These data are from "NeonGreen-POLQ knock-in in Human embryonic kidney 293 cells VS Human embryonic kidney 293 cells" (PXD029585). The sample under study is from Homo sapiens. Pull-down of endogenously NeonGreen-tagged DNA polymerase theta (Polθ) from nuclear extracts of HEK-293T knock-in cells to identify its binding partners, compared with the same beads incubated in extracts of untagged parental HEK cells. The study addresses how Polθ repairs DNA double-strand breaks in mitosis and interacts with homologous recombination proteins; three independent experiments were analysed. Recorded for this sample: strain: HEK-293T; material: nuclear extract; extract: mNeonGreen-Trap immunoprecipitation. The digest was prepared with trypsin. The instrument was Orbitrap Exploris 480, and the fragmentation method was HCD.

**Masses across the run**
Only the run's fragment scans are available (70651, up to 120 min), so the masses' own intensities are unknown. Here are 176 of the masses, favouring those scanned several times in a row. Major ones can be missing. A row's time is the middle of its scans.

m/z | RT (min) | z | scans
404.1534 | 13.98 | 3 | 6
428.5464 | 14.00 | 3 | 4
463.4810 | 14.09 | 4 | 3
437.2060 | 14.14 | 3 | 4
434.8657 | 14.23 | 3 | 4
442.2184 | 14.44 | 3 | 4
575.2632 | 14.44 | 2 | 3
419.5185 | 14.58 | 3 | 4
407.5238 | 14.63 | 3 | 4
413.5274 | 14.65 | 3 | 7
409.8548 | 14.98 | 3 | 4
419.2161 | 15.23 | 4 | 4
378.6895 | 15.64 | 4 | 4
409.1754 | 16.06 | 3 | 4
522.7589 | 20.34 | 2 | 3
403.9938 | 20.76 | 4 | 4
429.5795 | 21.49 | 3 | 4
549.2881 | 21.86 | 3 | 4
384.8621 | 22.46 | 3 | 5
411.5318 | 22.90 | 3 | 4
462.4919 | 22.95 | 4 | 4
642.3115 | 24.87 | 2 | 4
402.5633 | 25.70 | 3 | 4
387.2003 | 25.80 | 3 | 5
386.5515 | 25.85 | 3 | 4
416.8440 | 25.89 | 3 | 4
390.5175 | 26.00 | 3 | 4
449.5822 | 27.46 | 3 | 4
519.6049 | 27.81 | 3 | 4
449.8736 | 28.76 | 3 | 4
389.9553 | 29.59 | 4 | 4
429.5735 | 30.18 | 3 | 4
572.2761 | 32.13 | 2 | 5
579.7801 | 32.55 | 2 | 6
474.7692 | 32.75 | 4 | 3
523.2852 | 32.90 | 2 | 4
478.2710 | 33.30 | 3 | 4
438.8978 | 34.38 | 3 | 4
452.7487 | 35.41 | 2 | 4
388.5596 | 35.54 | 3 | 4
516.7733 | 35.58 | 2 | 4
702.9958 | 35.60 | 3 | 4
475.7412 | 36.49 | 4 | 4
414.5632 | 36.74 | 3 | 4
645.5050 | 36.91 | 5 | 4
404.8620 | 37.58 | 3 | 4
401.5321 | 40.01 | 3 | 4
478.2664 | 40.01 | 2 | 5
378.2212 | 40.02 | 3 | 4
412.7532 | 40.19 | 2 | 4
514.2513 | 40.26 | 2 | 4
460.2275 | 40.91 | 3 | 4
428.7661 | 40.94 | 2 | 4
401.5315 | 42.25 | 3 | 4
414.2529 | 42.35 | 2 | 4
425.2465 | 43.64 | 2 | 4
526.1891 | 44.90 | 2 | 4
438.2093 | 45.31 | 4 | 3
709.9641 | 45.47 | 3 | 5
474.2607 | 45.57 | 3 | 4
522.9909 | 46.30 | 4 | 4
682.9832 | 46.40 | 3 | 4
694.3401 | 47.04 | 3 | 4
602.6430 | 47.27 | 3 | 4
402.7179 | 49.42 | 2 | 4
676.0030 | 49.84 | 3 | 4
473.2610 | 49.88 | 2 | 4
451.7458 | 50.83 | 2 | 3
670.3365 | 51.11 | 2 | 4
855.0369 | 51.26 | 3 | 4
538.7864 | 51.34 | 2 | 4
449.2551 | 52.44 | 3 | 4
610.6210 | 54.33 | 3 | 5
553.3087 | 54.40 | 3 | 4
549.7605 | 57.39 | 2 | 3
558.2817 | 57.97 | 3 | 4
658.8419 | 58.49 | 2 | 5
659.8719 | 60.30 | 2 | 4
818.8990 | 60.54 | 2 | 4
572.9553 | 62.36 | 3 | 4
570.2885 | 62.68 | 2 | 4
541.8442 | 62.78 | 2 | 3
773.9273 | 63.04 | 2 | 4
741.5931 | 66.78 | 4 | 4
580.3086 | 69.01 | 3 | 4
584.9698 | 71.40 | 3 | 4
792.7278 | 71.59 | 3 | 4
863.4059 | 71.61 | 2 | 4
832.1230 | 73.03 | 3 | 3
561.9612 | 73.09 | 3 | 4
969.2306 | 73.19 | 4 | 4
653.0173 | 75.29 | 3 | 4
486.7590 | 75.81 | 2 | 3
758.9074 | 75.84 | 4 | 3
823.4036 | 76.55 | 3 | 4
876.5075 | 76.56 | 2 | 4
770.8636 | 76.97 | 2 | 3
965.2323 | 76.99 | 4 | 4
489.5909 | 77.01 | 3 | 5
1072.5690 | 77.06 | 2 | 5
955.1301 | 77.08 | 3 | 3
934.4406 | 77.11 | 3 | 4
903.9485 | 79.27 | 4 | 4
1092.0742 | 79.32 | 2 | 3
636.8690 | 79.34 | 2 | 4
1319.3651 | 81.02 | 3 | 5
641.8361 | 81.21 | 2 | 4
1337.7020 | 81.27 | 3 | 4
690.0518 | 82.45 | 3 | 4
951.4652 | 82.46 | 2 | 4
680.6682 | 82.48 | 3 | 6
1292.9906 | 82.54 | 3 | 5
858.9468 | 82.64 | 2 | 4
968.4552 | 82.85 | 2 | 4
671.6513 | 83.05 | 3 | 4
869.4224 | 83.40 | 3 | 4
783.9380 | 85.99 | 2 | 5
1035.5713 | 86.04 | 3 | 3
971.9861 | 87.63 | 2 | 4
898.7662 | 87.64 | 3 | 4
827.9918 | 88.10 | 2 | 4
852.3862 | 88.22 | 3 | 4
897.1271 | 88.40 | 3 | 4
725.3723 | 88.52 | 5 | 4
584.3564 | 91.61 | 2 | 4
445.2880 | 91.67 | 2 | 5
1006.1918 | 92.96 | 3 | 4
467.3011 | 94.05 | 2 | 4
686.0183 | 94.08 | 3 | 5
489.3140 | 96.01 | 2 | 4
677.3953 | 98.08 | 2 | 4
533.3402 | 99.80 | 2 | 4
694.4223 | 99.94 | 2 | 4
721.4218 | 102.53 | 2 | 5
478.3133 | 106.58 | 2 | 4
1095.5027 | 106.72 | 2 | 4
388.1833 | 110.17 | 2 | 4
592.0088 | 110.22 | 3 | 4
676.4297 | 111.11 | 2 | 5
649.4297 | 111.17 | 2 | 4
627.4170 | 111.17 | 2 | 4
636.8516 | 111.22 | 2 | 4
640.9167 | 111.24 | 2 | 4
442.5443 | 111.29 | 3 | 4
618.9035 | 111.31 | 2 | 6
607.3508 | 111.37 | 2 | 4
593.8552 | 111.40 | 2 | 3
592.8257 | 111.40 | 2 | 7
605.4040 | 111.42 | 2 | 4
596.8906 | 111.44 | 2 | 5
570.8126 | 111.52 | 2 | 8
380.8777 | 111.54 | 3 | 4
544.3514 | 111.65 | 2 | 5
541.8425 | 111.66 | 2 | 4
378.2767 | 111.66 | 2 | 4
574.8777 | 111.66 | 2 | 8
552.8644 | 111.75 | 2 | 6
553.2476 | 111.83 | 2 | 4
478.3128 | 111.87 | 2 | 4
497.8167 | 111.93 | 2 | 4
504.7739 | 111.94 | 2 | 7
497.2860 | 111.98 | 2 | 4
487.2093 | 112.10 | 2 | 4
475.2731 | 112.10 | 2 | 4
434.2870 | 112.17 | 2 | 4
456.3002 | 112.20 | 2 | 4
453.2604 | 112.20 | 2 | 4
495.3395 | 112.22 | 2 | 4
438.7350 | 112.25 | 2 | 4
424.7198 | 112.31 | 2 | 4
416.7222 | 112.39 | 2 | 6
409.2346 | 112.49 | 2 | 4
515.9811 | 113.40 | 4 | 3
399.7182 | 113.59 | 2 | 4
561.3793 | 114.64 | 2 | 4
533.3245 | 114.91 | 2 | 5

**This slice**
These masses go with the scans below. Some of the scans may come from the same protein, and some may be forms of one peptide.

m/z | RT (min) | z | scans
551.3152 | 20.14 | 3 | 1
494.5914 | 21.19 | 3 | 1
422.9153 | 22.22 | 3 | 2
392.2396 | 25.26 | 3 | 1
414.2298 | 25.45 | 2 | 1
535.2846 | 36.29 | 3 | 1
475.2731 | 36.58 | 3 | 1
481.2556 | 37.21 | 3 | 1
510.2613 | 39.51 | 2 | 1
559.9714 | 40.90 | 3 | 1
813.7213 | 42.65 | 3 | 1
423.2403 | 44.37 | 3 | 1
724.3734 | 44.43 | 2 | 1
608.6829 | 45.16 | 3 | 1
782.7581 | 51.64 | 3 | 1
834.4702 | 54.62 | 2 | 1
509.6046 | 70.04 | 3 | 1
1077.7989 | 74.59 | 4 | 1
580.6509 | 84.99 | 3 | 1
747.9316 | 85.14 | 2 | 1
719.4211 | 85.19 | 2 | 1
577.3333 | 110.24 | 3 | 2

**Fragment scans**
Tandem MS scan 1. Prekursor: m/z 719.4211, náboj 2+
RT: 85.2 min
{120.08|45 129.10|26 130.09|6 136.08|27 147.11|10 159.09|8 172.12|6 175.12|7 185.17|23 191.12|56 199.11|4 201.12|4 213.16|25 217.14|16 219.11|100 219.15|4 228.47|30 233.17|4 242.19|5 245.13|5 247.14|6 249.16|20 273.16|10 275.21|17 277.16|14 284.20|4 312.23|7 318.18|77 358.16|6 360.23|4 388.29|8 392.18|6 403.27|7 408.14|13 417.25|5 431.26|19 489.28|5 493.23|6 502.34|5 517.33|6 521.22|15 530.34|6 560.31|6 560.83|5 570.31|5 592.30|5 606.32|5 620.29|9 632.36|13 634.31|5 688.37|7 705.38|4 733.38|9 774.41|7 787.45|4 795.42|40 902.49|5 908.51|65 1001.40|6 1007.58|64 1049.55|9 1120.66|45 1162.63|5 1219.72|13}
Peak annotations:
mz,ion
120.08,immonium F
129.10,y1-H2O
130.09,y1-NH3
136.08,immonium Y
147.11,y1
185.17,int VL-CO
191.12,a2
213.16,int VL
219.11,b2
219.15,int FV-CO
242.19,int IK
247.14,int FV
249.16,int LY-CO
275.21,y2
277.16,int LY
312.23,int VLV
318.18,b3
358.16,int DEI
360.23,int FVL
388.29,y3
392.18,int LYD
403.27,a4
408.14,int YDE
431.26,b4
502.34,a5
517.33,y4
521.22,int LYDE
530.34,b5
560.83,y9++
632.36,y5
795.42,y6
908.51,y7
1007.58,y8
1120.66,y9
1219.72,y10
Suggested sequence: AFVLVLYDEIKK [50%] or AFVLVLYDELKK [50%]
Source protein: ADP/ATP translocase 2 (SLC25A5, P05141) (or a close relative)

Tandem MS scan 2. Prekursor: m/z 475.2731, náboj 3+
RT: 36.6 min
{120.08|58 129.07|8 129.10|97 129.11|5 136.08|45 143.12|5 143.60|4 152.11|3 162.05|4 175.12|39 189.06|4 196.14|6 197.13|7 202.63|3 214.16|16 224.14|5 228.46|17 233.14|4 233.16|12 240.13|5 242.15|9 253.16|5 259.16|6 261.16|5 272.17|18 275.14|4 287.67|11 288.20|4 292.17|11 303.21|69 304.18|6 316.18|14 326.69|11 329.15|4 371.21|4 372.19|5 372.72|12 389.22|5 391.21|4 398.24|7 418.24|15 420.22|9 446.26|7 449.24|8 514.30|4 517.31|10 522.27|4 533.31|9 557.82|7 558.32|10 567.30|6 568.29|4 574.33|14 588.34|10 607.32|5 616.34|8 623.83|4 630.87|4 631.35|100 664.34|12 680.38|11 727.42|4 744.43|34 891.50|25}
Peak annotations:
mz,ion
120.08,immonium F
129.11,immonium R
136.08,immonium Y
143.60,y2-NH3++
152.11,y2++
175.12,y1
214.16,int QI-CO
233.16,int IF-CO
242.15,int QI
259.16,y4++
261.16,int IF
275.14,b2-NH3
287.67,y5++
292.17,b2
303.21,y2
316.18,y6++
329.15,int GGVD
372.72,y7++
389.22,int QIF
418.24,y3
420.22,b3
446.26,y8++
517.31,y4
533.31,b4
557.82,y10-H2O++
558.32,y10-NH3++
574.33,y5
616.34,b11-H2O++
631.35,y6
680.38,b5
727.42,y7-NH3
744.43,y7
891.50,y8
Suggested sequence: YKQIFLGGVDKR [99%]
Source protein: ADP/ATP translocase 2 (SLC25A5, P05141)

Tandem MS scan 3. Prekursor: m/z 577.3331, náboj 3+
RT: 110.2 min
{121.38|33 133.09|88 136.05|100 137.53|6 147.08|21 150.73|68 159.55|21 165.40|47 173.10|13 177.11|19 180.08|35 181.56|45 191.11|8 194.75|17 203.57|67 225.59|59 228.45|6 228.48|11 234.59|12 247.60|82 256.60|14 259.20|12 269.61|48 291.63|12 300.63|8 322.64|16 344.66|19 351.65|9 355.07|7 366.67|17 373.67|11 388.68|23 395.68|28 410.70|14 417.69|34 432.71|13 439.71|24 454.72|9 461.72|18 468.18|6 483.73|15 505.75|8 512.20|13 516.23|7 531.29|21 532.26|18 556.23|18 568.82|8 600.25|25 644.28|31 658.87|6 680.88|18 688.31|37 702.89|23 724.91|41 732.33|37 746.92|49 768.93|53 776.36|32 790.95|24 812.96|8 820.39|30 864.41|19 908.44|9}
Peak annotations: -
Suggested sequence: not identified

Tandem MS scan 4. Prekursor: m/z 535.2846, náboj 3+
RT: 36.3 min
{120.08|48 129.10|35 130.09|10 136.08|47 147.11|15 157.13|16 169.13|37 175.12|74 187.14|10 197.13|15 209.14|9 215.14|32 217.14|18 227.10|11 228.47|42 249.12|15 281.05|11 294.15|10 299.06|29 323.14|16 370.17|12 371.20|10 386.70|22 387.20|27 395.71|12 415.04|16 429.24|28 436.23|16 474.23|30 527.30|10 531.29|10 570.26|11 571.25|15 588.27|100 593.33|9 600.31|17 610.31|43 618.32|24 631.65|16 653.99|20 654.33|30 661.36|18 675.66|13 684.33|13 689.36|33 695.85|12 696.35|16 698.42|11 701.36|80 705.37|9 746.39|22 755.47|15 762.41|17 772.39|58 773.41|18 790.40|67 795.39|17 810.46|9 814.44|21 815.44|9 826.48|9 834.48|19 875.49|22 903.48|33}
Peak annotations:
mz,ion
175.12,y1
187.14,int TL-CO
197.13,int TL-H2O
215.14,int TL
370.17,y3-NH3
386.70,b8-H2O++
387.20,y3
395.71,b8++
474.23,y4
531.29,b5
570.26,y5-H2O
571.25,y5-NH3
588.27,y5
600.31,b6-H2O
618.32,b6
661.36,a7
684.33,y6-NH3
689.36,b7
701.36,y6
762.41,a8
772.39,b8-H2O
790.40,b8
814.44,y7
875.49,a9
903.48,b9
Suggested sequence: RLSSSSATLLNSPDR [99%]
Source protein: Ensconsin (MAP7, Q14244)

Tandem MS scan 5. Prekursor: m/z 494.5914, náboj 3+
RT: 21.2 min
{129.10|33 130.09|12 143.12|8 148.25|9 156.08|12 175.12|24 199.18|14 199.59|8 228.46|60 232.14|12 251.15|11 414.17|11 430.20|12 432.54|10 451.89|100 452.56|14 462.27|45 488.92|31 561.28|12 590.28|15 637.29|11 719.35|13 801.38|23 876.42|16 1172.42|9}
Peak annotations: -
Suggested sequence: unidentified

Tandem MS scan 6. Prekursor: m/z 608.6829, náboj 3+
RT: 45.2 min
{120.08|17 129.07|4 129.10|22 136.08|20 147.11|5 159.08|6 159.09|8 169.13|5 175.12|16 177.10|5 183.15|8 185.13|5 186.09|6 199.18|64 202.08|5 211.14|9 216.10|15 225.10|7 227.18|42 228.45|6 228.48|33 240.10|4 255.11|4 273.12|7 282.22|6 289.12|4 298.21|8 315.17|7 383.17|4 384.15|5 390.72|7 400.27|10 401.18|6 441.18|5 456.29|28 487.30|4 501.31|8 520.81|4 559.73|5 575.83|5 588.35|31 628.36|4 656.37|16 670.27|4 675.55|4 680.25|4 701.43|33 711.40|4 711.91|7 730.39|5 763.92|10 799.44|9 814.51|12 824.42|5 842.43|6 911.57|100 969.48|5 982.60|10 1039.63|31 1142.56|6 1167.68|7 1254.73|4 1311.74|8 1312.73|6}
Peak annotations:
mz,ion
129.07,int GA
159.08,int AS
175.12,y1
183.15,int PL-CO
185.13,int LA
186.09,int QG
199.18,a2
211.14,int PL
216.10,int SQ
227.18,b2
255.11,int SQG-H2O
273.12,int SQG
298.21,b3
400.27,y3
401.18,int QGSQ
456.29,y8++
501.31,y4
575.83,y11-NH3++
588.35,y5
656.37,y13++
701.43,y6
711.40,y14-H2O++
763.92,y15++
799.44,y16++
814.51,y7
911.57,y8
982.60,y9
1039.63,y10
1167.68,y11
1254.73,y12
1311.74,y13
Suggested sequence: LLASQGSQGAPLLSTPKR [99%]
Source protein: Kinesin-like protein KIF22 (KIF22, Q14807)

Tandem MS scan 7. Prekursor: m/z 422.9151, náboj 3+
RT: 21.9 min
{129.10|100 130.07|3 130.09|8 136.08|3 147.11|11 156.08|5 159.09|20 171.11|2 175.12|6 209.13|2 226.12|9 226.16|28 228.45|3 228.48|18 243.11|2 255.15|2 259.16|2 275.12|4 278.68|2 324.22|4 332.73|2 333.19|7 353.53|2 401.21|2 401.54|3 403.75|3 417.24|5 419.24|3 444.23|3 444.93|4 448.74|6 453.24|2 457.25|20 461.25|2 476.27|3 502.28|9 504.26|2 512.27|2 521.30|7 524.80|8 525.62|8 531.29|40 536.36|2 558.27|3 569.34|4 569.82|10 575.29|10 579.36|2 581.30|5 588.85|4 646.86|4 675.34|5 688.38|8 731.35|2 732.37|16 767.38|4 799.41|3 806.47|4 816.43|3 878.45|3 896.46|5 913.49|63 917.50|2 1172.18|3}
Peak annotations:
mz,ion
129.10,y1-H2O
130.09,y1-NH3
147.11,y1
159.09,immonium W
209.13,b2-NH3
226.12,int PQ
226.16,b2
243.11,int NQ
333.19,y2
403.75,b7++
417.24,parent-NH3+++
444.23,y3-NH3
448.74,y7-NH3++
453.24,int PQIN
457.25,y7++
461.25,y3
521.30,y8++
558.27,y4-NH3
569.82,y9++
575.29,y4
579.36,b5
581.30,int PQINQ
688.38,y5
767.38,int PQINQW
799.41,y6-NH3
816.43,y6
896.46,y7-NH3
913.49,y7
Suggested sequence: KPKPQINQWK [99%]
Source protein: RNA-binding protein 28 (RBM28, Q9NW13)

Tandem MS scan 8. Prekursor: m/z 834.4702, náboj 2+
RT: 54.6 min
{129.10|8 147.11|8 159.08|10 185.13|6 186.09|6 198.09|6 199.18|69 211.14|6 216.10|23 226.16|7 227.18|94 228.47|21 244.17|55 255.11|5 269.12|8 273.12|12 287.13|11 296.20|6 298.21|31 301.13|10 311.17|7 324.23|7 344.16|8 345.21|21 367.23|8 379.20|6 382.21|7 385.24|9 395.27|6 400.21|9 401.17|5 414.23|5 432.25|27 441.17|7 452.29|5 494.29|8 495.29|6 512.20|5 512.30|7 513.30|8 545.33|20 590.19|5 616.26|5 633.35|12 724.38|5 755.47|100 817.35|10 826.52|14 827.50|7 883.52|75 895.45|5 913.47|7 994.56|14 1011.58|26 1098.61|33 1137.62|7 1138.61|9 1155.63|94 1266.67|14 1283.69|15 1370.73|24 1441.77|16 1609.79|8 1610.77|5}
Relative to scan 6, the neutral mass is about 156.10 Da lighter. The peaks in common include scan 6's b2 and b3. Moved by the same mass: that scan's y3 to 244.17 (y2 here), y4 to 345.21 (y3 here), y5 to 432.25 (y4 here), y6 to 545.33 (y5 here), y8 to 755.47 (y7 here).
Peak annotations:
mz,ion
129.10,y1-H2O
147.11,y1
159.08,int AS
185.13,int LA
186.09,int QG
198.09,int SQ-H2O
199.18,a2
211.14,int PL
216.10,int SQ
226.16,y2-H2O
227.18,b2
244.17,y2
255.11,int SQG-H2O
269.12,int ASQ-H2O
273.12,int SQG
287.13,int ASQ
298.21,b3
324.23,int PLL
344.16,int ASQG
345.21,y3
367.23,b4-H2O
385.24,b4
414.23,y4-H2O
432.25,y4
495.29,b5-H2O
513.30,b5
545.33,y5
633.35,y13-H2O++
755.47,y7
883.52,y9
913.47,b10
994.56,y10-NH3
1011.58,y10
1098.61,y11
1137.62,y12-H2O
1138.61,y12-NH3
1155.63,y12
1266.67,y13-NH3
1283.69,y13
1370.73,y14
1441.77,y15
Suggested sequence: LLASQGSQGAPLLSTPK [99%]
Source protein: Kinesin-like protein KIF22 (KIF22, Q14807)

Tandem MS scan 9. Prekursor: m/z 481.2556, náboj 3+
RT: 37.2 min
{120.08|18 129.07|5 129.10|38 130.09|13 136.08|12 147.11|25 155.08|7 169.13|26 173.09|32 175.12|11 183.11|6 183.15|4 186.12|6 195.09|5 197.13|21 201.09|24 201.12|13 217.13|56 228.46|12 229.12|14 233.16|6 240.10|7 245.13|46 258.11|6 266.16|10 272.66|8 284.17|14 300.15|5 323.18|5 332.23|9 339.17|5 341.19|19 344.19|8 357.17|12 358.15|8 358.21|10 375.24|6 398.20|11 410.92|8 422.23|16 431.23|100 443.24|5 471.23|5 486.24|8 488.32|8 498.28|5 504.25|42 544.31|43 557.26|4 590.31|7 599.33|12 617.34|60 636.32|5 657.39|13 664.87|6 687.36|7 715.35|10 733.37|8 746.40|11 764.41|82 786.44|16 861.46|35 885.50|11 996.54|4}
Peak annotations:
mz,ion
129.10,y1-H2O
130.09,y1-NH3
147.11,y1
173.09,a2
201.09,b2
272.66,y5++
300.15,b3
332.23,y3
498.28,y9-H2O++
544.31,y5
557.26,b5
657.39,y6
786.44,y7
885.50,y8
996.54,y9-NH3
Suggested sequence: AEVEQVELPDGKK [99%]
Source protein: RNA-binding protein 28 (RBM28, Q9NW13)
Apparently also in the isolation window: VPFIYGHK/2 at m/z 480.77, with b2 197.13, y2 284.17, y3 341.19, b3 344.19, y4 504.25, y5 617.34, y6 764.41, y7 861.46

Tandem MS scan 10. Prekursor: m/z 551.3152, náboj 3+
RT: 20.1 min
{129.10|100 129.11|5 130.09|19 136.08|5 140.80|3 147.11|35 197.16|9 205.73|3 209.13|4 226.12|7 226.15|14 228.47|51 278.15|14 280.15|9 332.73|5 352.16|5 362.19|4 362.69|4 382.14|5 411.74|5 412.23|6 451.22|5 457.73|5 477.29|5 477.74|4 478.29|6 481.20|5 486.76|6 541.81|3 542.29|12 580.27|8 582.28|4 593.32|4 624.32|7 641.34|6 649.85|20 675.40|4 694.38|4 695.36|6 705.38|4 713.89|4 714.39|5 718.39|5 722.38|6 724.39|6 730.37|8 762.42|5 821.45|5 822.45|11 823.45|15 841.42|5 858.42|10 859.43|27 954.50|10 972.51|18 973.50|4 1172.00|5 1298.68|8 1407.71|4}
Compared with scan 7, the neutral mass is about 385.20 Da heavier. Shared peaks include that scan's b2 and y1. Moved by the same mass, divided by the ion's charge: scan 7's y2 to 718.39 (y5 here), y7 to 1298.68 (y10 here), y7++ to 649.85 (y10++ here), y8++ to 713.89 (y11++ here), y9++ to 762.42 (y12++ here).
Peak annotations:
mz,ion
129.10,y1-H2O
130.09,y1-NH3
147.11,y1
209.13,b2-NH3
226.15,b2
649.85,y10++
705.38,y11-NH3++
713.89,y11++
714.39,y11++ isotope
718.39,y5
762.42,y12++
1298.68,y10
Suggested sequence: KPKPQINQWKQEK [90%]
Source protein: RNA-binding protein 28 (RBM28, Q9NW13)

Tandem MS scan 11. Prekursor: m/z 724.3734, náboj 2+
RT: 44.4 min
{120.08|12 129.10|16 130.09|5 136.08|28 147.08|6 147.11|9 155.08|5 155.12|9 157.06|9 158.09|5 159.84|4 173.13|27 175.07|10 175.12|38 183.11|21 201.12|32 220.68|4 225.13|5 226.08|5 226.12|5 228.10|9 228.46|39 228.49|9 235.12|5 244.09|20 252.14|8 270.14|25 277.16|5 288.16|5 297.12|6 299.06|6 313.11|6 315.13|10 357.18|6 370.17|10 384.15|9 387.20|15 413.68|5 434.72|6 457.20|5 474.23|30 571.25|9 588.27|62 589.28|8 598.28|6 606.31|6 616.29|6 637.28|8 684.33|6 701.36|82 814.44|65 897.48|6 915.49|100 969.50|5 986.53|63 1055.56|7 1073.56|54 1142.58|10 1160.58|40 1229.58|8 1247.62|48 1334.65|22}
Against scan 4, the neutral mass is about 156.10 Da lighter. Shared peaks include scan 4's y1, y3, y4, y5, y6 and y7.
Peak annotations:
mz,ion
147.08,int SS-CO
157.06,int SS-H2O
158.09,y1-NH3
173.13,a2
175.07,int SS
175.12,y1
183.11,b2-H2O
201.12,b2
270.14,b3-H2O
288.16,b3
357.18,b4-H2O
370.17,y3-NH3
387.20,y3
457.20,y4-NH3
474.23,y4
571.25,y5-NH3
588.27,y5
616.29,b7-H2O
684.33,y6-NH3
701.36,y6
814.44,y7
897.48,y8-H2O
915.49,y8
969.50,y9-NH3
986.53,y9
1073.56,y10
1142.58,y11-H2O
1160.58,y11
1247.62,y12
1334.65,y13
Suggested sequence: LSSSSATLLNSPDR [99%]
Source protein: Ensconsin (MAP7, Q14244)

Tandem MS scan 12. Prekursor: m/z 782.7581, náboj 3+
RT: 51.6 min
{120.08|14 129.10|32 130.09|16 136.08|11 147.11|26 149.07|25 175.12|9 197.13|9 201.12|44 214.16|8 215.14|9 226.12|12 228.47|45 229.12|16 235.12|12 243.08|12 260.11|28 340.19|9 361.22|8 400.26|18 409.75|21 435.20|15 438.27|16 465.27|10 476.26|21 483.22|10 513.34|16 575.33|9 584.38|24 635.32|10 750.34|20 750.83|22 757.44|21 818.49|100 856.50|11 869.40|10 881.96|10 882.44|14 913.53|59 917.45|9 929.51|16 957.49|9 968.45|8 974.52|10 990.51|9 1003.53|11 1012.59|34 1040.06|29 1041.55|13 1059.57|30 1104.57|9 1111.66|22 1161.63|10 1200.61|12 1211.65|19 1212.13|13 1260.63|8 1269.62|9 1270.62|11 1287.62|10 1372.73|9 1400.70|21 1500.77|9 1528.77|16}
Peak annotations:
mz,ion
120.08,immonium F
129.10,y1-H2O
130.09,y1-NH3
147.11,y1
197.13,int PV
201.12,a2
226.12,int QP
229.12,b2
235.12,int PH
361.22,y7++
400.26,y4
409.75,y8++
465.27,y9-NH3++
476.26,int LQPH
513.34,y5
584.38,y6
635.32,b11-H2O++
818.49,y8
881.96,b15++
917.45,b16++
929.51,y9-NH3
1059.57,y19++
1200.61,b10
1269.62,b11-H2O
1270.62,b11-NH3
1287.62,b11
1372.73,y13-NH3
1400.70,b12
1528.77,b13
Suggested sequence: EVINRPFTNESLQPHALGPVK [99%]
Source protein: Kinesin-like protein KIF22 (KIF22, Q14807)

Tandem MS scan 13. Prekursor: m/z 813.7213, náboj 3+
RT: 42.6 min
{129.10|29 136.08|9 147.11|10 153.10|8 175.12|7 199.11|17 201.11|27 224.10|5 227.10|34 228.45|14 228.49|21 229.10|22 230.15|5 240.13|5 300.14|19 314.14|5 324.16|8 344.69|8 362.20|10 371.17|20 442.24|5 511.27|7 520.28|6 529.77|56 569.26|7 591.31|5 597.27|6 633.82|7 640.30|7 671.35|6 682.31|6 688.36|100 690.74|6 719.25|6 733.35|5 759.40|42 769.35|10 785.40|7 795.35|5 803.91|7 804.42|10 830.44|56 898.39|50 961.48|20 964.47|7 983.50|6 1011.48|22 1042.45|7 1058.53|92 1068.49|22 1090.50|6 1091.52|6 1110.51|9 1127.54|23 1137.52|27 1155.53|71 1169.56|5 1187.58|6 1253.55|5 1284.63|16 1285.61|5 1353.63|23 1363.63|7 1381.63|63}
Peak annotations:
mz,ion
129.10,y1-H2O
147.11,y1
199.11,int PE-CO
201.11,int PM-CO
227.10,int PE
229.10,int PM
240.13,int AAP
300.14,int PMA
314.14,int SPE
324.16,int PEP
344.69,y7++
362.20,y3
371.17,int PMAA
511.27,b5
520.28,y5
529.77,y11++
569.26,b11-H2O++
591.31,y6
597.27,int PEPMAA
633.82,y13-H2O++
640.30,b6
682.31,b13-H2O++
688.36,y7
759.40,y8
769.35,b7
830.44,y9
898.39,b8
961.48,y10
1011.48,b9
1058.53,y11
1068.49,b10
1127.54,a11
1137.52,b11-H2O
1155.53,b11
1169.56,y12-H2O
1187.58,y12
1284.63,y13
1353.63,a13
1363.63,b13-H2O
1381.63,b13
Suggested sequence: ARGPEEEEIGSPEPMAAPASASQK [99%]
Source protein: Kinesin-like protein KIF22 (KIF22, Q14807)

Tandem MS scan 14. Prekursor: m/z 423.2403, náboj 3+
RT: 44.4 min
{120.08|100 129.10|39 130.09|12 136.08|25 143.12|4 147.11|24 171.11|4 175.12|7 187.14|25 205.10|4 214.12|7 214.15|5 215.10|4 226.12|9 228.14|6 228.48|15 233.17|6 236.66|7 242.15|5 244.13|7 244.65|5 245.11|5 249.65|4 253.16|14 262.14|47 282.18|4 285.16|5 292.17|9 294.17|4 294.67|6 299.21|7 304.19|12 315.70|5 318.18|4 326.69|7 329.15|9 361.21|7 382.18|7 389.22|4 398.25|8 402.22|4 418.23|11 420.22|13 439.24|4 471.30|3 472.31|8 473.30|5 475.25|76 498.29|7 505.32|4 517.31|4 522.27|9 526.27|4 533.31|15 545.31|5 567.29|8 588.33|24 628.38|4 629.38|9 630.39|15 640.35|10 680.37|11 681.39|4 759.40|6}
Compared with scan 2, the neutral mass is about 156.10 Da lighter. The peaks in common include that scan's b2, b3, b4 and b5. Moved by the same mass: scan 2's y2 to 147.11 (y1 here), y3 to 262.14 (y2 here), y4 to 361.21 (y3 here), y5 to 418.23 (y4 here), y6 to 475.25 (y5 here).
Peak annotations:
mz,ion
120.08,immonium F
129.10,y1-H2O
130.09,y1-NH3
136.08,immonium Y
143.12,int LG-CO
147.11,y1
171.11,int LG
214.12,int GGV
214.15,int QI-CO
215.10,int VD
228.14,int LGG
242.15,int QI
244.13,y2-H2O
245.11,y2-NH3
262.14,y2
292.17,b2
294.67,y6++
318.18,int FLG
329.15,int GGVD
361.21,y3
389.22,int QIF
402.22,b3-H2O
418.23,y4
420.22,b3
475.25,y5
505.32,a4
533.31,b4
588.33,y6
680.37,b5
Suggested sequence: YKQIFLGGVDK [99%]
Source protein: ADP/ATP translocase 2 (SLC25A5, P05141) (or a close relative)

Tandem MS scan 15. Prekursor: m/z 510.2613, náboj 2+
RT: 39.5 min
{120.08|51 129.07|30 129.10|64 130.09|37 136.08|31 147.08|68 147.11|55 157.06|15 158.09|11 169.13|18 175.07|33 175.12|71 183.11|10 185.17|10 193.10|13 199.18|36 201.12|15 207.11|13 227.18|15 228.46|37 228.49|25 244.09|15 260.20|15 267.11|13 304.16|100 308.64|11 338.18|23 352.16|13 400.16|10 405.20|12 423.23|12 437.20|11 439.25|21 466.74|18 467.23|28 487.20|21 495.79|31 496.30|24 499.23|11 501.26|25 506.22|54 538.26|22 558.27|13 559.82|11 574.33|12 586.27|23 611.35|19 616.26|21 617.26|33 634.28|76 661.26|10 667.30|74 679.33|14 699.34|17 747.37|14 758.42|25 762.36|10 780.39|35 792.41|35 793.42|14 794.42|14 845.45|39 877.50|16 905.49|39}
Peak annotations:
mz,ion
120.08,immonium F
129.10,y1-H2O
130.09,y1-NH3
147.08,a2
147.11,y1
157.06,b2-H2O
175.07,b2
244.09,b3-H2O
260.20,y2
352.16,int DHV
400.16,int FDH
423.23,y7++
466.74,y8++
499.23,int FDHV
501.26,parent-H2O++
611.35,y5
661.26,b6
758.42,y6
845.45,y7
Suggested sequence: SSSFDHVIK [99%]
Source protein: Mitochondrial carrier homolog 2 (MTCH2, Q9Y6C9)

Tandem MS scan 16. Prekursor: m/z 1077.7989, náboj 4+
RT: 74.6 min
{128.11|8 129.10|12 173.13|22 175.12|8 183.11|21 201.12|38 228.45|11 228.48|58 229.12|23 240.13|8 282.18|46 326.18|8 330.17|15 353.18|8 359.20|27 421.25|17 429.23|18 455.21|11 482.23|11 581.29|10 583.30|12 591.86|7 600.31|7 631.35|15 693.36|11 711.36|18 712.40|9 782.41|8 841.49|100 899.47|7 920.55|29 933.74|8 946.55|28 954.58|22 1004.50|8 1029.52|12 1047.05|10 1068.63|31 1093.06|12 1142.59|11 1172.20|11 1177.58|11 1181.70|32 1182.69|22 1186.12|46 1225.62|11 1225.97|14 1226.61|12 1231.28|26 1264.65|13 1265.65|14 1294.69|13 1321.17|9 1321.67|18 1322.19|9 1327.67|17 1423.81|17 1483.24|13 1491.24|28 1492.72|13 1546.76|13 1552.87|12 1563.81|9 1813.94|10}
Peak annotations:
mz,ion
173.13,a2
175.12,y1
183.11,b2-H2O
201.12,b2
229.12,int VE
282.18,b3-H2O
330.17,int TVE
359.20,y3
421.25,y8++
429.23,b4
455.21,int PDLE
583.30,int PDLEK
600.31,b11++
631.35,y6
711.36,int PDLEKQ
841.49,y8
954.58,y9
1068.63,y10
1093.06,y19++
1142.59,y20++
1177.58,y21-NH3++
1181.70,y11
1186.12,y21++
1231.28,y33+++
1321.17,y24++
1321.67,y24++ isotope
1327.67,b12
1423.81,y13
1491.24,y27++
1546.76,y28-NH3++
1552.87,y14
Suggested sequence: VTVESTPDLEKQPNENGVSVQNENFEEIINLPIGSKPSR [90%]
Source protein: Ensconsin (MAP7, Q14244)

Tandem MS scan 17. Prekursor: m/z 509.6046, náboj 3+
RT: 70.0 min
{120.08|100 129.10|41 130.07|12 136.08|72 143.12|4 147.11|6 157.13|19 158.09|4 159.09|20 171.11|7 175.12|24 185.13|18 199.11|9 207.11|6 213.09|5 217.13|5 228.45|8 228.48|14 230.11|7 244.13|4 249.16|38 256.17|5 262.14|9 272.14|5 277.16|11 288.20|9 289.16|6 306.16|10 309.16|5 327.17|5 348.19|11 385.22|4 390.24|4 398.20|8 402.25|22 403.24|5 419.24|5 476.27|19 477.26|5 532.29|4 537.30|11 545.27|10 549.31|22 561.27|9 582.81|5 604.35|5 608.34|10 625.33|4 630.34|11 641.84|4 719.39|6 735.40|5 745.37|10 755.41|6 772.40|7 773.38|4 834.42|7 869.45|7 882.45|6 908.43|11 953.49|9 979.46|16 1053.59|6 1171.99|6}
Peak annotations:
mz,ion
120.08,immonium F
129.10,y1-H2O
147.11,y1
217.13,a2
244.13,y2-H2O
262.14,y2
309.16,int PTQ-H2O
327.17,int PTQ
390.24,y3
398.20,int PTQA
537.30,y4
545.27,b5
582.81,y10-NH3++
608.34,y5
625.33,int PTQALN
641.84,y11++
755.41,y6
772.40,b7
869.45,y7
Suggested sequence: FPTQALNFAFKDK [99%]
Source protein: ADP/ATP translocase 2 (SLC25A5, P05141) (or a close relative)

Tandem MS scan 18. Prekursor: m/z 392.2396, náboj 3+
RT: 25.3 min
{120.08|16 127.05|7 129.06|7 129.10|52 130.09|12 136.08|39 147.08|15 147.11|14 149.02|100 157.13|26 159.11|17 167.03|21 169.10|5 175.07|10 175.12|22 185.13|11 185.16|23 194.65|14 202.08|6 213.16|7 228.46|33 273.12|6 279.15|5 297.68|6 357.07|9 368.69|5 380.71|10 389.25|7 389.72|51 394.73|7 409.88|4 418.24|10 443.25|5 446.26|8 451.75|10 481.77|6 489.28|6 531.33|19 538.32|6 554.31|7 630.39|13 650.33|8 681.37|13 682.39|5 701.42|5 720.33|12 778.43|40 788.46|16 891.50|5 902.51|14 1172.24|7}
Peak annotations:
mz,ion
129.10,y1-H2O
130.09,y1-NH3
147.11,y1
185.16,a2
213.16,b2
297.68,y5++
380.71,y7-H2O++
389.72,y7++
446.26,y8++
481.77,y9++
538.32,y10++
681.37,y6
778.43,y7
Suggested sequence: VLALPSHRGPK [99%]
Source protein: RNA-binding protein 28 (RBM28, Q9NW13)

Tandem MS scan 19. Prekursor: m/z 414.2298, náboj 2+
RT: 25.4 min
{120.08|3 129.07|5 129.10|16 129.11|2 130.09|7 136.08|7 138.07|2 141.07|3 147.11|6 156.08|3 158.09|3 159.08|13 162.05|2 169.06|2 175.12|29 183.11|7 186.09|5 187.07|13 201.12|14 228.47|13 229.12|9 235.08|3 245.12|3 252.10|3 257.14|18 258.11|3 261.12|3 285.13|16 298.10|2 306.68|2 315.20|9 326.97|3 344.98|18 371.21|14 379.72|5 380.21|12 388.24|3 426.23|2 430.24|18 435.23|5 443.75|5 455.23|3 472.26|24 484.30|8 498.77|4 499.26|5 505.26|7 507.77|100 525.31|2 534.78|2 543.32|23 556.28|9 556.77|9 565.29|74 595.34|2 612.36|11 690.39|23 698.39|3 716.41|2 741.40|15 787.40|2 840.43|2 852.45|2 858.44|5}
Peak annotations:
mz,ion
120.08,immonium F
129.11,immonium R
158.09,y1-NH3
175.12,y1
245.12,y2-NH3
257.14,a2
285.13,b2
380.21,b3-H2O
430.24,y4
525.31,y5-H2O
543.32,y5
690.39,y6
Suggested sequence: HFLPASR [95%]
Source protein: Kinesin-like protein KIF22 (KIF22, Q14807)

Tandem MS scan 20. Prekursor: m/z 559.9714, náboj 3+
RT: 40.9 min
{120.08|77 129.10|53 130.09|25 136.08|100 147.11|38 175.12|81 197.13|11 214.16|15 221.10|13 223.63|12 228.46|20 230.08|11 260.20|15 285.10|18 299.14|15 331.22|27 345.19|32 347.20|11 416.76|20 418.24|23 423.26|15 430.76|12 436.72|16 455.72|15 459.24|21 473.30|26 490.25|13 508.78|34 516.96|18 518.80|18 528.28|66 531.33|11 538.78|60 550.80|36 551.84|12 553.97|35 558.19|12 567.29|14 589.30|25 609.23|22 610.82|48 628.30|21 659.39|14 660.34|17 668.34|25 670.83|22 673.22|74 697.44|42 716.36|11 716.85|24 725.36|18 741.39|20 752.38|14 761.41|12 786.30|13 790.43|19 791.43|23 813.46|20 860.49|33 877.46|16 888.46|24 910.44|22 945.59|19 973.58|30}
Peak annotations:
mz,ion
120.08,immonium F
175.12,y1
331.22,y2
516.96,y13+++
553.97,parent-H2O+++
628.30,b5
660.34,y6-NH3
741.39,b6
888.46,b7
Suggested sequence: ERENVLFLTSGTRR [90%]
Source protein: Ensconsin (MAP7, Q14244)

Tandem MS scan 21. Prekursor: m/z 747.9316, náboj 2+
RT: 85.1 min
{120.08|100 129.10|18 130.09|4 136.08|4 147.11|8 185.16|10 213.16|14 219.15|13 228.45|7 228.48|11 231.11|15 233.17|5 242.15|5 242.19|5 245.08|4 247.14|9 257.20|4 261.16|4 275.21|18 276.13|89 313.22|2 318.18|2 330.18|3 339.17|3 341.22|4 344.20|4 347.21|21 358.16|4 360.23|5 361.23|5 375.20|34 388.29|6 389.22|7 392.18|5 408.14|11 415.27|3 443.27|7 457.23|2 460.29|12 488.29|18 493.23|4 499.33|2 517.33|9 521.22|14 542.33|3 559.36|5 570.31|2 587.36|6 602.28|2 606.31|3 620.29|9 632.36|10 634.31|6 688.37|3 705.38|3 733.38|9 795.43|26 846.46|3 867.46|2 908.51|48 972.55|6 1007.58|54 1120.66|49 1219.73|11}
Peak annotations:
mz,ion
120.08,immonium F
129.10,y1-H2O
130.09,y1-NH3
136.08,immonium Y
147.11,y1
185.16,int VL-CO
213.16,int VL
219.15,int FV-CO
242.19,int IK
245.08,int DE
247.14,int FV
257.20,y2-H2O
275.21,y2
276.13,b3
318.18,int AFV
347.21,a4
358.16,int DEI
360.23,int FVL
375.20,b4
388.29,y3
392.18,int LYD
408.14,int YDE
460.29,a5
488.29,b5
499.33,y4-H2O
517.33,y4
521.22,int LYDE
559.36,a6
587.36,b6
632.36,y5
795.43,y6
908.51,y7
1007.58,y8
1120.66,y9
1219.73,y10
Suggested sequence: GAFVLVLYDEIKK [50%] or GAFVLVLYDELKK [50%]
Source protein: ADP/ATP translocase 2 (SLC25A5, P05141) (or a close relative)

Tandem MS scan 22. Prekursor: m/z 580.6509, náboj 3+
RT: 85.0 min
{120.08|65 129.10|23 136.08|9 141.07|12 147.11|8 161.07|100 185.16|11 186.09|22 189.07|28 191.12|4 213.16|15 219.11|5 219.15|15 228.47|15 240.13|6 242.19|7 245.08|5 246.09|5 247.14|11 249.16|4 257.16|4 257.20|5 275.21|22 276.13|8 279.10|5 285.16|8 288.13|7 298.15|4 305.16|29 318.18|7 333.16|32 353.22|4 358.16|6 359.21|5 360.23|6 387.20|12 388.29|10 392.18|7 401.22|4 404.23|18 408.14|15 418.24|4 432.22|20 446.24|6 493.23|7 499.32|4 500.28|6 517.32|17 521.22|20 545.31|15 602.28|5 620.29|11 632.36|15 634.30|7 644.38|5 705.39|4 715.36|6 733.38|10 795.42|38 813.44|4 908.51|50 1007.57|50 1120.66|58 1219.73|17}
Peak annotations:
mz,ion
120.08,immonium F
129.10,y1-H2O
136.08,immonium Y
147.11,y1
161.07,a2
185.16,int VL-CO
186.09,int GGA
189.07,b2
191.12,int AF-CO
213.16,int VL
219.11,int AF
219.15,int FV-CO
242.19,int IK
245.08,int DE
246.09,b3
247.14,int FV
257.20,y2-H2O
275.21,y2
276.13,int GAF
279.10,int YD
318.18,int AFV
333.16,int GGAF
358.16,int DEI
360.23,int FVL
388.29,y3
392.18,int LYD
408.14,int YDE
446.24,y7-NH3++
499.32,y4-H2O
521.22,b6
602.28,b7-H2O
620.29,b7
632.36,y5
715.36,b8-H2O
733.38,b8
795.42,y6
908.51,y7
1007.57,y8
1120.66,y9
1219.73,y10
Suggested sequence: GMGGAFVLVLYDEIKK [50%] or GMGGAFVLVLYDELKK [50%]
Source protein: ADP/ATP translocase 2 (SLC25A5, P05141) (or a close relative)

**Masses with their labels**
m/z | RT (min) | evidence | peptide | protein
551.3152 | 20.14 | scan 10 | KPKPQINQWKQEK | RBM28
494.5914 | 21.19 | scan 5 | unknown | -
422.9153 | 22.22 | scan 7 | KPKPQINQWK | RBM28
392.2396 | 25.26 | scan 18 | VLALPSHRGPK | RBM28
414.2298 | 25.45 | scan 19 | HFLPASR | KIF22
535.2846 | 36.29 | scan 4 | RLSSSSATLLNSPDR | MAP7
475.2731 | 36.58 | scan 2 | YKQIFLGGVDKR | SLC25A5
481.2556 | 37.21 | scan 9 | AEVEQVELPDGKK | RBM28
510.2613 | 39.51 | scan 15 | SSSFDHVIK | MTCH2
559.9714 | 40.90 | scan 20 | ERENVLFLTSGTRR | MAP7
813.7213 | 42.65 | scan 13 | ARGPEEEEIGSPEPMAAPASASQK | KIF22
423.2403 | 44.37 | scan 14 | YKQIFLGGVDK | SLC25A5 (or a close relative)
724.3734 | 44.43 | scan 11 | LSSSSATLLNSPDR | MAP7
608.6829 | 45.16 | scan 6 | LLASQGSQGAPLLSTPKR | KIF22
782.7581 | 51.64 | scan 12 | EVINRPFTNESLQPHALGPVK | KIF22
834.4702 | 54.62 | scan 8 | LLASQGSQGAPLLSTPK | KIF22
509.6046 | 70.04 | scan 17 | FPTQALNFAFKDK | SLC25A5 (or a close relative)
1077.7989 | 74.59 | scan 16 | VTVESTPDLEKQPNENGVSVQNENFEEIINLPIGSKPSR | MAP7
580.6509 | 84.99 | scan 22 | GMGGAFVLVLYDEIKK (I or L uncertain) | SLC25A5 (or a close relative)
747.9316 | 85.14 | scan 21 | GAFVLVLYDEIKK (I or L uncertain) | SLC25A5 (or a close relative)
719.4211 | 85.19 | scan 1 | AFVLVLYDEIKK (I or L uncertain) | SLC25A5 (or a close relative)
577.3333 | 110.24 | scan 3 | unknown | -

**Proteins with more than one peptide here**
- Scans 1, 2, 14, 17, 21 and 22: 6 peptides of ADP/ATP translocase 2 (SLC25A5, P05141). These scans cover residues 82-106 and 281-296 of its 298 residues. 5 of the peptides could also come from a close relative.
- Scans 4, 11, 16 and 20: 4 peptides of Ensconsin (MAP7, Q14244). These scans cover residues 198-212, 299-312 and 668-706 of its 749 residues.
- Scans 6, 8, 12, 13 and 19: 5 peptides of Kinesin-like protein KIF22 (KIF22, Q14807). These scans cover residues 224-230, 367-387, 402-425 and 449-466 of its 665 residues.
- Scans 7, 9, 10 and 18: 4 peptides of RNA-binding protein 28 (RBM28, Q9NW13). These scans cover residues 654-666, 670-680 and 696-708 of its 759 residues.